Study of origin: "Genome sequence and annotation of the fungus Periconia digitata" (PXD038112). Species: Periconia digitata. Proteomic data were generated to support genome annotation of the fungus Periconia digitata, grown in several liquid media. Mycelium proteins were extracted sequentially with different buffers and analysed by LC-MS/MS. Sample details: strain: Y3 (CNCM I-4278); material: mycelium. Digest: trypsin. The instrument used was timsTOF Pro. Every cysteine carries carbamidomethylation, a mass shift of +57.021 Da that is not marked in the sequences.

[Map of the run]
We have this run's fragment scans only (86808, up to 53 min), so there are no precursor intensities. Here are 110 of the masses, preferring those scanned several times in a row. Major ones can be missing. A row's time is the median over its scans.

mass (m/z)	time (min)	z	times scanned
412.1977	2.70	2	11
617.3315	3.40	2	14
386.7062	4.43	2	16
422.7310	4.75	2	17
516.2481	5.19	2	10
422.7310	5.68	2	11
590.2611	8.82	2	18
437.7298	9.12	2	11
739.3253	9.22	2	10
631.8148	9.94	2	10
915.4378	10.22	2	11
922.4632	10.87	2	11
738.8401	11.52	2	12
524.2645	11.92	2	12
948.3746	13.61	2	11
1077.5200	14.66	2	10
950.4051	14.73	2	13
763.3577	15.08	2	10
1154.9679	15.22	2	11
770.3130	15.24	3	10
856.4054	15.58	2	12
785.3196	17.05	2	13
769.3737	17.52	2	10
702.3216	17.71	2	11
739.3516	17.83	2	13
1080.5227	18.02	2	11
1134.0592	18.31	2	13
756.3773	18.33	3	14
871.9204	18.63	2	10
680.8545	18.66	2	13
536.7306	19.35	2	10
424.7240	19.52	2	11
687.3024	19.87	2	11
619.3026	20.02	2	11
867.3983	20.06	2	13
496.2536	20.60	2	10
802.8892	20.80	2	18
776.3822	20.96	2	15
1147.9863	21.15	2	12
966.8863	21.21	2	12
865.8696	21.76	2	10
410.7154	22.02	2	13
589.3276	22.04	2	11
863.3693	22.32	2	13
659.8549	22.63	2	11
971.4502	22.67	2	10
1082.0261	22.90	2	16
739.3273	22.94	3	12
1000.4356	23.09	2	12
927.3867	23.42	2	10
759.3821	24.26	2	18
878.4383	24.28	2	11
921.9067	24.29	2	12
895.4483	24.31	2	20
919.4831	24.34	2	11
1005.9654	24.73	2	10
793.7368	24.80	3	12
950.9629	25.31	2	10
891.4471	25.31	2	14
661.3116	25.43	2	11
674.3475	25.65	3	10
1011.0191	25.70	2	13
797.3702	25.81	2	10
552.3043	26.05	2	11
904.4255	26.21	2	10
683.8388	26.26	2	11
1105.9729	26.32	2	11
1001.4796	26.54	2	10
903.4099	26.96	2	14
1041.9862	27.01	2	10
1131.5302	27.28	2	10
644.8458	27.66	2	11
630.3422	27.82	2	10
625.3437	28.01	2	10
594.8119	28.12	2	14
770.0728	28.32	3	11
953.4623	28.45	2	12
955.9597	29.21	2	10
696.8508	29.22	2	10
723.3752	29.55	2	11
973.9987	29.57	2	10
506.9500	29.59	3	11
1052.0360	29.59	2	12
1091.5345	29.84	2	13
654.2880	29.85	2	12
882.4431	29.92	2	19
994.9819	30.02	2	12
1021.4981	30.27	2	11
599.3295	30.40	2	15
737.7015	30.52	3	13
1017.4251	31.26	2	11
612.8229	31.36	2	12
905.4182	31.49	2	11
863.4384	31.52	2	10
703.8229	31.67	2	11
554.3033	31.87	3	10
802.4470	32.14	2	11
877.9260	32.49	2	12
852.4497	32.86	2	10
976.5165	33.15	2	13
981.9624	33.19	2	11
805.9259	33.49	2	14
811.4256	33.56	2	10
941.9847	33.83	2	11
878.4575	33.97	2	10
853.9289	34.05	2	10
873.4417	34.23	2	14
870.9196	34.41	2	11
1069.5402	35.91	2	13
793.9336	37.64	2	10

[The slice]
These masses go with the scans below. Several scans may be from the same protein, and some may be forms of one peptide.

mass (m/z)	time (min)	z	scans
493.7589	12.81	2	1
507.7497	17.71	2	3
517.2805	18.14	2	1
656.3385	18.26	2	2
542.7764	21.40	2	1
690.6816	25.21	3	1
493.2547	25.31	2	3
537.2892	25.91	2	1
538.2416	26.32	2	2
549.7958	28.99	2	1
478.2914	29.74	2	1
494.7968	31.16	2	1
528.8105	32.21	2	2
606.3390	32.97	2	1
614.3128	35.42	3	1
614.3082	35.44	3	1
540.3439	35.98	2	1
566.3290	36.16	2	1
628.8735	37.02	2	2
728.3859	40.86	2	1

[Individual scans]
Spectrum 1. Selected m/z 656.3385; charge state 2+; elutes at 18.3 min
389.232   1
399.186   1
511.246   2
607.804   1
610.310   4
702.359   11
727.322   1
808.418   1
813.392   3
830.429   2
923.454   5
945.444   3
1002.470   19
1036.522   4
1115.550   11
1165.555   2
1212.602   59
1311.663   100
Ion assignments: 389.232 -> y3, 702.359 -> y6, 830.429 -> y7, 945.444 -> y8, 1002.470 -> y9, 1115.550 -> y10, 1212.602 -> y11, 610.310 -> b6, 808.418 -> b8, 923.454 -> b9, 1036.522 -> b10, 1165.555 -> b11, 813.392 -> y7-NH3, 1311.663 -> p, 511.246 -> int. PIGDQ
Candidate: VPIGDQPTDIEK
How sure: high
Competing matches: none
Protein: dynamin GTPase (PDIGIT_LOCUS4544, A0A9W4U8X1)

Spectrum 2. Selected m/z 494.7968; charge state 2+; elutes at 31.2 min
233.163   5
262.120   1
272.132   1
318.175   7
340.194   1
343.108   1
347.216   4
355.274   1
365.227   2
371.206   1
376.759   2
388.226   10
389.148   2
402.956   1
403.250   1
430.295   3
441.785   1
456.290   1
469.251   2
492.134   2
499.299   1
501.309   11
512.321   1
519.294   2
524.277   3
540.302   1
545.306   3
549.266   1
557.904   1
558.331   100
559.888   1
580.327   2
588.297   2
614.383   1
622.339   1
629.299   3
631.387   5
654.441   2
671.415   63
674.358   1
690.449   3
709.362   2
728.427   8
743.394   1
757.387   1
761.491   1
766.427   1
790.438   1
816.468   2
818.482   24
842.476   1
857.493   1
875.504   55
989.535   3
Ion assignments: 388.226 -> y3, 501.309 -> y4, 558.331 -> y5, 671.415 -> y6, 818.482 -> y7, 875.504 -> y8, 318.175 -> b3, 272.132 -> y2-NH3, 371.206 -> y3-NH3
Candidate: LGFIGIVNR
How sure: high
Competing matches: none
Protein: dynamin GTPase (PDIGIT_LOCUS4544, A0A9W4U8X1)

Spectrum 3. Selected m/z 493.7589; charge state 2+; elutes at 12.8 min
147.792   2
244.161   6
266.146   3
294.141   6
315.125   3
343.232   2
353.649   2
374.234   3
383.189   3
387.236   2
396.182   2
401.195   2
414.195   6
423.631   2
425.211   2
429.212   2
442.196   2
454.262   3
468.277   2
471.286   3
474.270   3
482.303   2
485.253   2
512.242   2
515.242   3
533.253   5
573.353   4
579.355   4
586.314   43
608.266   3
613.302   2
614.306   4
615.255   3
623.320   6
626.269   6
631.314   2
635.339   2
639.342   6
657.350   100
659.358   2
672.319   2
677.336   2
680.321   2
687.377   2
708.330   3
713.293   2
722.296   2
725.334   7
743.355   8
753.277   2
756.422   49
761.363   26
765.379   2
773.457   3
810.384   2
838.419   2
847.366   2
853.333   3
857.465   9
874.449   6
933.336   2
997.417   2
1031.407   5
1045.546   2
Ion assignments: 244.161 -> y2, 343.232 -> y3, 471.286 -> y4, 586.314 -> y5, 657.350 -> y6, 756.422 -> y7, 857.465 -> y8, 401.195 -> b4, 743.355 -> b7, 454.262 -> y4-NH3, 639.342 -> y6-H2O, 383.189 -> b4-H2O, 626.269 -> b6-H2O, 725.334 -> b7-H2O, 485.253 -> p-NH3²⁺, 315.125 -> int. ADQ, 414.195 -> int. VADQ
Candidate: ETVADQVPK
How sure: high
Competing matches: none
Protein: dynamin GTPase (PDIGIT_LOCUS4544, A0A9W4U8X1)

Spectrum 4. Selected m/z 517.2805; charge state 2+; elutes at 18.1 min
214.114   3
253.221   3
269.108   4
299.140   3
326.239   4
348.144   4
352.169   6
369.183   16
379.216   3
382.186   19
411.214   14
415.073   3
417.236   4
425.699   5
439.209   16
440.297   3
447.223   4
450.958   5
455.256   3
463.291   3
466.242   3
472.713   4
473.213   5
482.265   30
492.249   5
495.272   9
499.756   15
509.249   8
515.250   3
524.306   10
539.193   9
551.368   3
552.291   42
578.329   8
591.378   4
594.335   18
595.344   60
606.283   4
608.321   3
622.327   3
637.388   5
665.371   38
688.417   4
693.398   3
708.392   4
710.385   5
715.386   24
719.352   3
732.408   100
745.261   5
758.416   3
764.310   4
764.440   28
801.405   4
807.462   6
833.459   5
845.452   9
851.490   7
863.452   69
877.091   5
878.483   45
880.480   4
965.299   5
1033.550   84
Ion assignments: 369.183 -> y3, 482.265 -> y4, 595.344 -> y5, 732.408 -> y6, 863.452 -> y7, 439.209 -> b4, 552.291 -> b5, 665.371 -> b6, 764.440 -> b7, 878.483 -> b8, 578.329 -> y5-NH3, 715.386 -> y6-NH3, 411.214 -> a4, 1033.550 -> p, 326.239 -> int. LLV, 382.186 -> int. MHL, 495.272 -> int. MHLL
Candidate: AVMHLLVNH
How sure: high
Competing matches: none
Protein: dynamin GTPase (PDIGIT_LOCUS4544, A0A9W4U8X1)

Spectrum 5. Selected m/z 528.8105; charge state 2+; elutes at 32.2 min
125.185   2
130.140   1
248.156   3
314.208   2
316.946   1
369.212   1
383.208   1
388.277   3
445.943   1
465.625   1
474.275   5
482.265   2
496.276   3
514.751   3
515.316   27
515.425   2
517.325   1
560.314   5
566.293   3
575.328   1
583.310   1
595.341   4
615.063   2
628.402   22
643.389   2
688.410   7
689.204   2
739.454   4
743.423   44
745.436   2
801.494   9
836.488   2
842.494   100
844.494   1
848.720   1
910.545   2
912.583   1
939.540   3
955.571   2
Ion assignments: 248.156 -> y2, 515.316 -> y5, 628.402 -> y6, 743.423 -> y7, 842.494 -> y8, 955.571 -> y9, 314.208 -> b3, 369.212 -> int. PGLT
Candidate: TLVDLPGLTK
How sure: high
Competing matches: none
Protein: dynamin GTPase (PDIGIT_LOCUS4544, A0A9W4U8X1)

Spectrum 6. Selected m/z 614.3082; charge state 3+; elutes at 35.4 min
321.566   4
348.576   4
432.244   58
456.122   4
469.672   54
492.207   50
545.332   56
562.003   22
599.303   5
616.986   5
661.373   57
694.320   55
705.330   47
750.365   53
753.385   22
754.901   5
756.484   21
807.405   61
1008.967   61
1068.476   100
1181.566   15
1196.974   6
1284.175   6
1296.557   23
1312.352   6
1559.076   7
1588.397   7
Ion assignments: 545.332 -> y5, 750.365 -> y14²⁺, 1068.476 -> b10, 1181.566 -> b11, 705.330 -> b13²⁺
Candidate: LDLMDHGTNALDIISGR
How sure: fairly high
Competing matches: none
Protein: dynamin GTPase (PDIGIT_LOCUS4544, A0A9W4U8X1)

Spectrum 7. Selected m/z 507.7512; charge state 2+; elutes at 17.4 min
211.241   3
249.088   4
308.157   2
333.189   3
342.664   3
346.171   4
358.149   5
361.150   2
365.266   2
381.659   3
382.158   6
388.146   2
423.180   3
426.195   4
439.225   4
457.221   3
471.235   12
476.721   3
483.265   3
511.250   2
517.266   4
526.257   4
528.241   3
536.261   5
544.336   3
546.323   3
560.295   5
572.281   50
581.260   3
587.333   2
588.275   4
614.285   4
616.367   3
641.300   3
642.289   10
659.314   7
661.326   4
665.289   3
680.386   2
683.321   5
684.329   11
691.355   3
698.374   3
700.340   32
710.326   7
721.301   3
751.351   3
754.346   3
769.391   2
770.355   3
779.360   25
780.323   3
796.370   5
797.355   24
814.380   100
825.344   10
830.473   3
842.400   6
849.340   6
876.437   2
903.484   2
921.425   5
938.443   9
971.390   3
Ion assignments: 358.149 -> y3, 471.235 -> y4, 572.281 -> y5, 700.340 -> y6, 814.380 -> y7, 796.370 -> y7-H2O, 797.355 -> y7-NH3, 426.195 -> b4-NH3, 526.257 -> b5-H2O, 842.400 -> b8-NH3
Candidate: SLNQTLMAH
How sure: high
Competing matches: none
Protein: dynamin GTPase (PDIGIT_LOCUS4544, A0A9W4U8X1)

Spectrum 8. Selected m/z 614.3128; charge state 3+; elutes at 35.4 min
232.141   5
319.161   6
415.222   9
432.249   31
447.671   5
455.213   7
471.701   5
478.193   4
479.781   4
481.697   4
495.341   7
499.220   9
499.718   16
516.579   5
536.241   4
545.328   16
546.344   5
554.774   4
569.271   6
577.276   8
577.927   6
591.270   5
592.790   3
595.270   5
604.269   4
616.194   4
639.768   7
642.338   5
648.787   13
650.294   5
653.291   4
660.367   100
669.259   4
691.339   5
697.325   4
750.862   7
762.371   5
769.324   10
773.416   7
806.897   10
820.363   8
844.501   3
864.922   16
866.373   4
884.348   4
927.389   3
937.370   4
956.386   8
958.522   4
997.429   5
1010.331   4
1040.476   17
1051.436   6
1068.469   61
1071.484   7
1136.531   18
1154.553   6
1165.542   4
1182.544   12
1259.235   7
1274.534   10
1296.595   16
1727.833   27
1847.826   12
Ion assignments: 232.141 -> y2, 432.249 -> y4, 545.328 -> y5, 660.367 -> y6, 844.501 -> y8, 958.522 -> y9, 806.897 -> y15²⁺, 1727.833 -> y16, 997.429 -> b9, 499.220 -> b9²⁺, 1068.469 -> b10, 591.270 -> b11²⁺, 1296.595 -> b12, 648.787 -> b12²⁺, 415.222 -> y4-NH3, 1051.436 -> b10-NH3, 1040.476 -> a10
Candidate: LDLMDHGTNALDIISGR
How sure: high
Competing matches: none
Protein: dynamin GTPase (PDIGIT_LOCUS4544, A0A9W4U8X1)

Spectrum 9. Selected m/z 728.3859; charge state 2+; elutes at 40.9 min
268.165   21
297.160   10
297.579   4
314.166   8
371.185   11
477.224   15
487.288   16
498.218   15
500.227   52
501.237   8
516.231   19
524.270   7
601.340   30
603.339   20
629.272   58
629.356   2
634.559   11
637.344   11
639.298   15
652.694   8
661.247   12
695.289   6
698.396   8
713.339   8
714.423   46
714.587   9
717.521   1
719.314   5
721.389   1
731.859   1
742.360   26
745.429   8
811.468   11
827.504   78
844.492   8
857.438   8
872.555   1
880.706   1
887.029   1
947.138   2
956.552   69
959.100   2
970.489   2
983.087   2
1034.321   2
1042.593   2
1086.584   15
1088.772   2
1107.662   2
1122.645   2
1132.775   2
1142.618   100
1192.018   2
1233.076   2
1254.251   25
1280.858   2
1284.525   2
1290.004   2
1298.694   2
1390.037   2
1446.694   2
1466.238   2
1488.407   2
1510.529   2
Ion assignments: 601.340 -> y5, 714.423 -> y6, 827.504 -> y7, 956.552 -> y8, 1142.618 -> y10, 314.166 -> b3, 500.227 -> b5, 629.272 -> b6, 742.360 -> b7
Candidate: [Acetyl]-ASLGEELLNVVNR
How sure: fairly high
Competing matches: none
Protein: dynamin GTPase (PDIGIT_LOCUS4544, A0A9W4U8X1)

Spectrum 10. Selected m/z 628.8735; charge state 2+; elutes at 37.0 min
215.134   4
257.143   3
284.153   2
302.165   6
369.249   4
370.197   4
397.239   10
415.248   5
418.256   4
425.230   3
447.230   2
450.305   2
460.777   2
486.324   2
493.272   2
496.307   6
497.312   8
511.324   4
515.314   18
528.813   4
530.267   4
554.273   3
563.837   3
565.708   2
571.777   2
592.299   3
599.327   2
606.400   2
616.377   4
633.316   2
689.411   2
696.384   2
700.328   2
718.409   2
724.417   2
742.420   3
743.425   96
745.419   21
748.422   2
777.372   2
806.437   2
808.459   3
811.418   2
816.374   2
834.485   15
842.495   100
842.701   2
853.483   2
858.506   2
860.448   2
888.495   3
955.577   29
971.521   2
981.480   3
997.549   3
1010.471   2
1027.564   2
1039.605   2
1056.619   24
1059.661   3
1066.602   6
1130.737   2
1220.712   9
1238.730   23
Relative to scan 5, this peptide measures about 200.13 Da heavier. Shared peaks include that scan's y5, y7, y8 and y9.
Ion assignments: 418.256 -> y4, 515.314 -> y5, 743.425 -> y7, 842.495 -> y8, 955.577 -> y9, 1056.619 -> y10, 528.813 -> y10²⁺, 302.165 -> b3, 415.248 -> b4, 742.420 -> b7, 497.312 -> y5-H2O, 1039.605 -> y10-NH3, 284.153 -> b3-H2O, 397.239 -> b4-H2O, 496.307 -> b5-H2O, 724.417 -> b7-H2O
Candidate: SLTLVDLPGLTK
How sure: fairly high
Competing matches: none
Protein: dynamin GTPase (PDIGIT_LOCUS4544, A0A9W4U8X1)

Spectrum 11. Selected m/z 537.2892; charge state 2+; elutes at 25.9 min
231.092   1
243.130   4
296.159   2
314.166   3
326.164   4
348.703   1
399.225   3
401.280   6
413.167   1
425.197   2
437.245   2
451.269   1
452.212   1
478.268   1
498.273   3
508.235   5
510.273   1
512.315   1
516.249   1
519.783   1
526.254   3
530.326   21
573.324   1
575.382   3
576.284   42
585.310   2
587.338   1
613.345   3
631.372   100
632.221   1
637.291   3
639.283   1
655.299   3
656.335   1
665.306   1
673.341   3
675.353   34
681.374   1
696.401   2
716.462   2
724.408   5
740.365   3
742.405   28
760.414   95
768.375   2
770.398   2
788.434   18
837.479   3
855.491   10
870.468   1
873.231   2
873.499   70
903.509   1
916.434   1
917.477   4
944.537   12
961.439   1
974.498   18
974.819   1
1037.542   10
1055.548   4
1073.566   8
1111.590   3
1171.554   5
Ion assignments: 401.280 -> y3, 530.326 -> y4, 631.372 -> y5, 760.414 -> y6, 873.499 -> y7, 944.537 -> y8, 314.166 -> b3, 512.315 -> y4-H2O, 742.405 -> y6-H2O, 855.491 -> y7-H2O, 296.159 -> b3-H2O, 425.197 -> b4-H2O, 526.254 -> b5-H2O, 768.375 -> b7-H2O, 243.130 -> int. LE
Candidate: EALETELIR
How sure: high
Competing matches: none
Protein: dynamin GTPase (PDIGIT_LOCUS4544, A0A9W4U8X1)

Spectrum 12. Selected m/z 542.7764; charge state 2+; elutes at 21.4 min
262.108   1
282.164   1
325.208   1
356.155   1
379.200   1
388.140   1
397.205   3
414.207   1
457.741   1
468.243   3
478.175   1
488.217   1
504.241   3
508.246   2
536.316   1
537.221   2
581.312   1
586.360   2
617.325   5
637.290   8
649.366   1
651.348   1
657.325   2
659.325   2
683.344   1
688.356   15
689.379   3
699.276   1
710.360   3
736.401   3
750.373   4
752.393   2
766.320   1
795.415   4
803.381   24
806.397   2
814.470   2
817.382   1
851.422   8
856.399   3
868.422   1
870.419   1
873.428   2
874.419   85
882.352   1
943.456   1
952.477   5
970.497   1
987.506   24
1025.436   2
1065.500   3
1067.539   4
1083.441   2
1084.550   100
Ion assignments: 504.241 -> y4, 617.325 -> y5, 688.356 -> y6, 803.381 -> y7, 874.419 -> y8, 987.506 -> y9, 397.205 -> b4, 468.243 -> b5, 710.360 -> b7, 856.399 -> y8-H2O, 379.200 -> b4-H2O, 1084.550 -> p
Candidate: PLADALEAER
How sure: high
Competing matches: none
Protein: dynamin GTPase (PDIGIT_LOCUS4544, A0A9W4U8X1)

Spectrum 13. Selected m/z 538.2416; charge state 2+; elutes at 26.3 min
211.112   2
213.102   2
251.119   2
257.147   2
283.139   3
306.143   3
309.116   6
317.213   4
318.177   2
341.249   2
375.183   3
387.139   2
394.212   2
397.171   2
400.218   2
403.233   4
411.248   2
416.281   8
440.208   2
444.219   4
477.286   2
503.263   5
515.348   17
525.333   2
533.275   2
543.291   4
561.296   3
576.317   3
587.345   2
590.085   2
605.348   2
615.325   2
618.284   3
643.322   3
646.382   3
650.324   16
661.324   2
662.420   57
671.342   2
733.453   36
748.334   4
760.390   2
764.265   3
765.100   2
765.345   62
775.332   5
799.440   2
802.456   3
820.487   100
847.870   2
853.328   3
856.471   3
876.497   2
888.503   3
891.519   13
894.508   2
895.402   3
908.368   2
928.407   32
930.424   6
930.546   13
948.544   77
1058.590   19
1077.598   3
Ion assignments: 503.263 -> y4, 650.324 -> y5, 765.345 -> y6, 928.407 -> y7, 748.334 -> y6-NH3, 283.139 -> a2
Candidate: FYDFNDVR
How sure: high
Competing matches: none
Protein: dynamin GTPase (PDIGIT_LOCUS4544, A0A9W4U8X1)

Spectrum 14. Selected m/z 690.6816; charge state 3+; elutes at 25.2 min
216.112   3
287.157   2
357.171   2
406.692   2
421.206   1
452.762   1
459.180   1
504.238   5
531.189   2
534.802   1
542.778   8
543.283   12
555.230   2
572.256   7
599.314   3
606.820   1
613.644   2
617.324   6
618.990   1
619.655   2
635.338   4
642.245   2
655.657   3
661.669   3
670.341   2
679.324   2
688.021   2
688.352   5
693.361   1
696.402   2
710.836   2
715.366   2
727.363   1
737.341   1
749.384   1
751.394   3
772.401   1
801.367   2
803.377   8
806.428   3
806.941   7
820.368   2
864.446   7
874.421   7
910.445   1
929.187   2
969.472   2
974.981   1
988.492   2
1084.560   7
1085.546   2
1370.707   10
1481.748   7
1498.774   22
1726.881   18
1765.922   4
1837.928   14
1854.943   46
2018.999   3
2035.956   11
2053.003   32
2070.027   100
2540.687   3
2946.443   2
Against scan 12, this peptide measures about 985.48 Da heavier. The peaks in common include scan 12's y4, y5, y6, y7 and y8.
Ion assignments: 504.238 -> y4, 617.324 -> y5, 688.352 -> y6, 803.377 -> y7, 874.421 -> y8, 1084.560 -> y10, 542.778 -> y10²⁺, 606.820 -> y11²⁺, 635.338 -> y12²⁺, 1370.707 -> y13, 1498.774 -> y14, 806.428 -> y15²⁺, 1726.881 -> y16, 1854.943 -> y17, 661.669 -> y18³⁺, 459.180 -> b4, 572.256 -> b5, 801.367 -> b7, 727.363 -> b14²⁺, 599.314 -> y5-H2O, 670.341 -> y6-H2O, 1481.748 -> y14-NH3, 1837.928 -> y17-NH3, 555.230 -> b5-NH3, 2070.027 -> p, 357.171 -> int. QDI
Candidate: SQQDIQTGKPLADALEAER
How sure: high
Competing matches: none
Protein: dynamin GTPase (PDIGIT_LOCUS4544, A0A9W4U8X1)

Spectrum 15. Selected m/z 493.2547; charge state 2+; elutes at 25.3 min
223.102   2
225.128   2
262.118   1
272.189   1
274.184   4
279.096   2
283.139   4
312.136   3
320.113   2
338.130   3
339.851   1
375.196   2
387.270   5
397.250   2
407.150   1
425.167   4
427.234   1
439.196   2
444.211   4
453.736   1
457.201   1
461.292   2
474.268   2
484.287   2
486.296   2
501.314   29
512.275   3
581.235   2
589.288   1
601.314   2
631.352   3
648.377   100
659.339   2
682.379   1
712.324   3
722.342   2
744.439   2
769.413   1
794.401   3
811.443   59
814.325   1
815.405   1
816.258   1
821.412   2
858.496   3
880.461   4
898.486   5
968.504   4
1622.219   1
Ion assignments: 274.184 -> y2, 387.270 -> y3, 501.314 -> y4, 648.377 -> y5, 811.443 -> y6, 898.486 -> y7, 338.130 -> b3, 712.324 -> b6, 484.287 -> y4-NH3, 631.352 -> y5-NH3, 794.401 -> y6-NH3, 880.461 -> y7-H2O, 581.235 -> b5-H2O, 262.118 -> int. FN, 474.268 -> int. FNIV
Candidate: SSYFNIVR
How sure: high
Competing matches: none
Protein: dynamin GTPase (PDIGIT_LOCUS4544, A0A9W4U8X1)

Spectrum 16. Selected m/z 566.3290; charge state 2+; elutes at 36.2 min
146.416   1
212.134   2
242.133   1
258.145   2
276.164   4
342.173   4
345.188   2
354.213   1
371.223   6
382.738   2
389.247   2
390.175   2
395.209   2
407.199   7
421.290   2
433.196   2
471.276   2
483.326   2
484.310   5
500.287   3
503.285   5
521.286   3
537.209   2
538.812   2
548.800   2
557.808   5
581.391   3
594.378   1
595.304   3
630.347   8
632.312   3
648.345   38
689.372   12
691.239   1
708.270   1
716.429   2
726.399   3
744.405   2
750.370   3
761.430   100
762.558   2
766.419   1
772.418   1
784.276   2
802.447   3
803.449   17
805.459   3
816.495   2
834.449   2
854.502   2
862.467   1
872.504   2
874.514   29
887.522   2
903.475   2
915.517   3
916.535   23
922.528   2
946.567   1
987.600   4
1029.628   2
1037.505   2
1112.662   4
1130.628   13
Ion assignments: 276.164 -> y2, 407.199 -> y3, 648.345 -> y5, 761.430 -> y6, 874.514 -> y7, 987.600 -> y8, 258.145 -> b3, 371.223 -> b4, 484.310 -> b5, 390.175 -> y3-NH3, 630.347 -> y5-H2O, 744.405 -> y6-NH3, 557.808 -> p-NH3²⁺
Candidate: GSLILQLMTR
How sure: high
Competing matches: none
Protein: dynamin GTPase (PDIGIT_LOCUS4544, A0A9W4U8X1)

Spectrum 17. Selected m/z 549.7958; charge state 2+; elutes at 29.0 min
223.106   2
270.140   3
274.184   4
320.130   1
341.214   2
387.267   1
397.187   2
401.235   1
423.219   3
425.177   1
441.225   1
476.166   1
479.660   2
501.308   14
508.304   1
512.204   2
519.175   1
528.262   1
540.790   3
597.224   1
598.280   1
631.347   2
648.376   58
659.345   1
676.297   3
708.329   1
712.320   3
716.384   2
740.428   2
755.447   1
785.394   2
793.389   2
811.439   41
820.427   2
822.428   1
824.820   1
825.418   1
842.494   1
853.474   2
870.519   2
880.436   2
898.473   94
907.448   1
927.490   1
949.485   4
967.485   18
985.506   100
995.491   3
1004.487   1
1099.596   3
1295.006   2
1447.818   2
Against scan 15, this peptide measures about 113.08 Da heavier. Shared peaks include scan 15's y2, y3, y4, y5, y6 and y7.
Ion assignments: 274.184 -> y2, 387.267 -> y3, 501.308 -> y4, 648.376 -> y5, 811.439 -> y6, 898.473 -> y7, 985.506 -> y8, 598.280 -> b5, 712.320 -> b6, 631.347 -> y5-NH3, 441.225 -> y7-NH3²⁺, 967.485 -> y8-H2O, 270.140 -> b3-H2O, 907.448 -> b8-NH3, 540.790 -> p-H2O²⁺, 425.177 -> int. YFN
Candidate: ISSYFNIVR
How sure: high
Competing matches: none
Protein: dynamin GTPase (PDIGIT_LOCUS4544, A0A9W4U8X1)

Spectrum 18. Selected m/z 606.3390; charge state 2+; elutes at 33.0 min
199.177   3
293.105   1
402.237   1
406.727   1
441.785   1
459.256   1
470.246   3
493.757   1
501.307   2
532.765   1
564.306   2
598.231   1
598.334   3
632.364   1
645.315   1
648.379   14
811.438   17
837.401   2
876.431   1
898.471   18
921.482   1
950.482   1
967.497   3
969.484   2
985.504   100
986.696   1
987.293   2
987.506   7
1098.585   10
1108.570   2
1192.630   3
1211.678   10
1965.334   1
Relative to scan 17, the neutral mass is about 113.09 Da heavier. Recurring here: scan 17's y4, y5, y6, y7 and y8.
Ion assignments: 501.307 -> y4, 648.379 -> y5, 811.438 -> y6, 898.471 -> y7, 985.504 -> y8, 1098.585 -> y9, 564.306 -> b5, 967.497 -> y8-H2O, 199.177 -> a2
Candidate: LISSYFNIVR
How sure: high
Competing matches: none
Protein: dynamin GTPase (PDIGIT_LOCUS4544, A0A9W4U8X1)

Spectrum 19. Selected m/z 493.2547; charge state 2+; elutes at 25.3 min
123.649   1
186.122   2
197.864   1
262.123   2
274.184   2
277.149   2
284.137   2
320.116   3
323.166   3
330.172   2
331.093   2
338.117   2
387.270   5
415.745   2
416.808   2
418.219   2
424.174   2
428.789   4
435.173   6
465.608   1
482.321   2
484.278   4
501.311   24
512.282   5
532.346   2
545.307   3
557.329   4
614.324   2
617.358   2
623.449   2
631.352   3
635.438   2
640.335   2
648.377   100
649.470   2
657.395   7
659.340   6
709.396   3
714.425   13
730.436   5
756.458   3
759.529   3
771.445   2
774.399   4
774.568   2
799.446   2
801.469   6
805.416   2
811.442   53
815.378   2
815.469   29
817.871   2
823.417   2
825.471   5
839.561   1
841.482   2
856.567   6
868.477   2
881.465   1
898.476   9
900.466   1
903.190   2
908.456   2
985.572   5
Same precursor as scan 15 and at about the same time. The peaks in common include that scan's y2, y3, y4, y5, y6 and y7.
Ion assignments: 274.184 -> y2, 387.270 -> y3, 501.311 -> y4, 648.377 -> y5, 811.442 -> y6, 898.476 -> y7, 484.278 -> y4-NH3, 631.352 -> y5-NH3, 320.116 -> b3-H2O
Candidate: SSYFNIVR
How sure: high
Competing matches: none
Protein: dynamin GTPase (PDIGIT_LOCUS4544, A0A9W4U8X1)

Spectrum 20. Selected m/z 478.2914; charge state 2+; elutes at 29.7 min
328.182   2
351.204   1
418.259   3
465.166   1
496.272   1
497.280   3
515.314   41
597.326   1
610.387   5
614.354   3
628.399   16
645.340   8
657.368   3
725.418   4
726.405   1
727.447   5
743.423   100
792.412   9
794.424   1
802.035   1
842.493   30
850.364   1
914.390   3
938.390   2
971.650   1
Against scan 5, this peptide measures about 101.04 Da lighter. Recurring here: scan 5's y5, y6, y7 and y8.
Ion assignments: 418.259 -> y4, 515.314 -> y5, 628.399 -> y6, 743.423 -> y7, 842.493 -> y8, 328.182 -> b3, 610.387 -> y6-H2O, 725.418 -> y7-H2O, 726.405 -> y7-NH3
Candidate: LVDLPGLTK
How sure: high
Competing matches: none
Protein: dynamin GTPase (PDIGIT_LOCUS4544, A0A9W4U8X1)

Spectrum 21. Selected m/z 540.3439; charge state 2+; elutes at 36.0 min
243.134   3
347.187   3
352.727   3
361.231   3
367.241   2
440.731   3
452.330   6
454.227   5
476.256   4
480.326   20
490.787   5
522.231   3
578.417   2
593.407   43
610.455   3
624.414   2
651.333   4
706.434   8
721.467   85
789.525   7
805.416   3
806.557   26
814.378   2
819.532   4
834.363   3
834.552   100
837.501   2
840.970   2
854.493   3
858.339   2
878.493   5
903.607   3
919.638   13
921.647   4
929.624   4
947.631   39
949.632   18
Ion assignments: 367.241 -> b3, 480.326 -> b4, 593.407 -> b5, 721.467 -> b6, 361.231 -> b6²⁺, 834.552 -> b7, 947.631 -> b8, 352.727 -> b6-NH3²⁺, 929.624 -> b8-H2O, 452.330 -> a4, 806.557 -> a7, 919.638 -> a8
Candidate: RPLILQLIN
How sure: high
Competing matches: none
Protein: dynamin GTPase (PDIGIT_LOCUS4544, A0A9W4U8X1)

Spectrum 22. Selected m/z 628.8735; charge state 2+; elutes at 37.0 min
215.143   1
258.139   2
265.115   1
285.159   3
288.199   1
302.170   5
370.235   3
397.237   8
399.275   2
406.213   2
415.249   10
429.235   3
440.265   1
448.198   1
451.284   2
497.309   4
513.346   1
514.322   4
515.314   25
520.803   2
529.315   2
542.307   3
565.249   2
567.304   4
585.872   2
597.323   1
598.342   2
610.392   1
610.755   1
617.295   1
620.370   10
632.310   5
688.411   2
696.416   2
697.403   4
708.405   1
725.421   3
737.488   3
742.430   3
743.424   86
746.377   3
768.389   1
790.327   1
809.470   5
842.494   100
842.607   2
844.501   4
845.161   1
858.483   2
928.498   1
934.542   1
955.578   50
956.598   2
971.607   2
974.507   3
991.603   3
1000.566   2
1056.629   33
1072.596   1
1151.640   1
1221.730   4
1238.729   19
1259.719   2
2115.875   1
The same precursor as scan 10 and at about the same time. The peaks in common include that scan's b3, b4, b7, y5, y7, y8, y9 and y10.
Ion assignments: 515.314 -> y5, 743.424 -> y7, 842.494 -> y8, 955.578 -> y9, 1056.629 -> y10, 302.170 -> b3, 415.249 -> b4, 514.322 -> b5, 742.430 -> b7, 497.309 -> y5-H2O, 610.392 -> y6-H2O, 725.421 -> y7-H2O, 397.237 -> b4-H2O, 429.235 -> int. TLVD
Candidate: SLTLVDLPGLTK
How sure: fairly high
Competing matches: none
Protein: dynamin GTPase (PDIGIT_LOCUS4544, A0A9W4U8X1)

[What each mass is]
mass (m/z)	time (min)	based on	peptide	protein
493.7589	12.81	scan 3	ETVADQVPK	dynamin GTPase (A0A9W4U8X1)
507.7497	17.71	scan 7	SLNQTLMAH	dynamin GTPase (A0A9W4U8X1)
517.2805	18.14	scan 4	AVMHLLVNH	dynamin GTPase (A0A9W4U8X1)
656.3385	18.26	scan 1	VPIGDQPTDIEK	dynamin GTPase (A0A9W4U8X1)
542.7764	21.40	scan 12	PLADALEAER	dynamin GTPase (A0A9W4U8X1)
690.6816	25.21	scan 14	SQQDIQTGKPLADALEAER	dynamin GTPase (A0A9W4U8X1)
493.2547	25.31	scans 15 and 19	SSYFNIVR	dynamin GTPase (A0A9W4U8X1)
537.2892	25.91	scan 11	EALETELIR	dynamin GTPase (A0A9W4U8X1)
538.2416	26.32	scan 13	FYDFNDVR	dynamin GTPase (A0A9W4U8X1)
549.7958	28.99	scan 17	ISSYFNIVR	dynamin GTPase (A0A9W4U8X1)
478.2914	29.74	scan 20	LVDLPGLTK	dynamin GTPase (A0A9W4U8X1)
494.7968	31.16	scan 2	LGFIGIVNR	dynamin GTPase (A0A9W4U8X1)
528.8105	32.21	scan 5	TLVDLPGLTK	dynamin GTPase (A0A9W4U8X1)
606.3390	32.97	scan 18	LISSYFNIVR	dynamin GTPase (A0A9W4U8X1)
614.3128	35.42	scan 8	LDLMDHGTNALDIISGR	dynamin GTPase (A0A9W4U8X1)
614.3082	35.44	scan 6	LDLMDHGTNALDIISGR	dynamin GTPase (A0A9W4U8X1)
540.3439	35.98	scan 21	RPLILQLIN	dynamin GTPase (A0A9W4U8X1)
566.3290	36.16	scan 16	GSLILQLMTR	dynamin GTPase (A0A9W4U8X1)
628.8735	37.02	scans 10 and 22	SLTLVDLPGLTK	dynamin GTPase (A0A9W4U8X1)
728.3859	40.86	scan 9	[Acetyl]-ASLGEELLNVVNR	dynamin GTPase (A0A9W4U8X1)

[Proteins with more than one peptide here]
- Scans 1, 2, 3, 4, 5, 6, 7, 8, 9, 10, 11, 12, 13, 14, 15, 16, 17, 18, 19, 20, 21 and 22: 19 peptides of dynamin GTPase (PDIGIT_LOCUS4544, A0A9W4U8X1). These scans cover residues 2-14, 66-74, 114-121, 154-177, 230-246, 252-279, 303-311, 349-358, 725-733 and 735-762 of its 816 residues.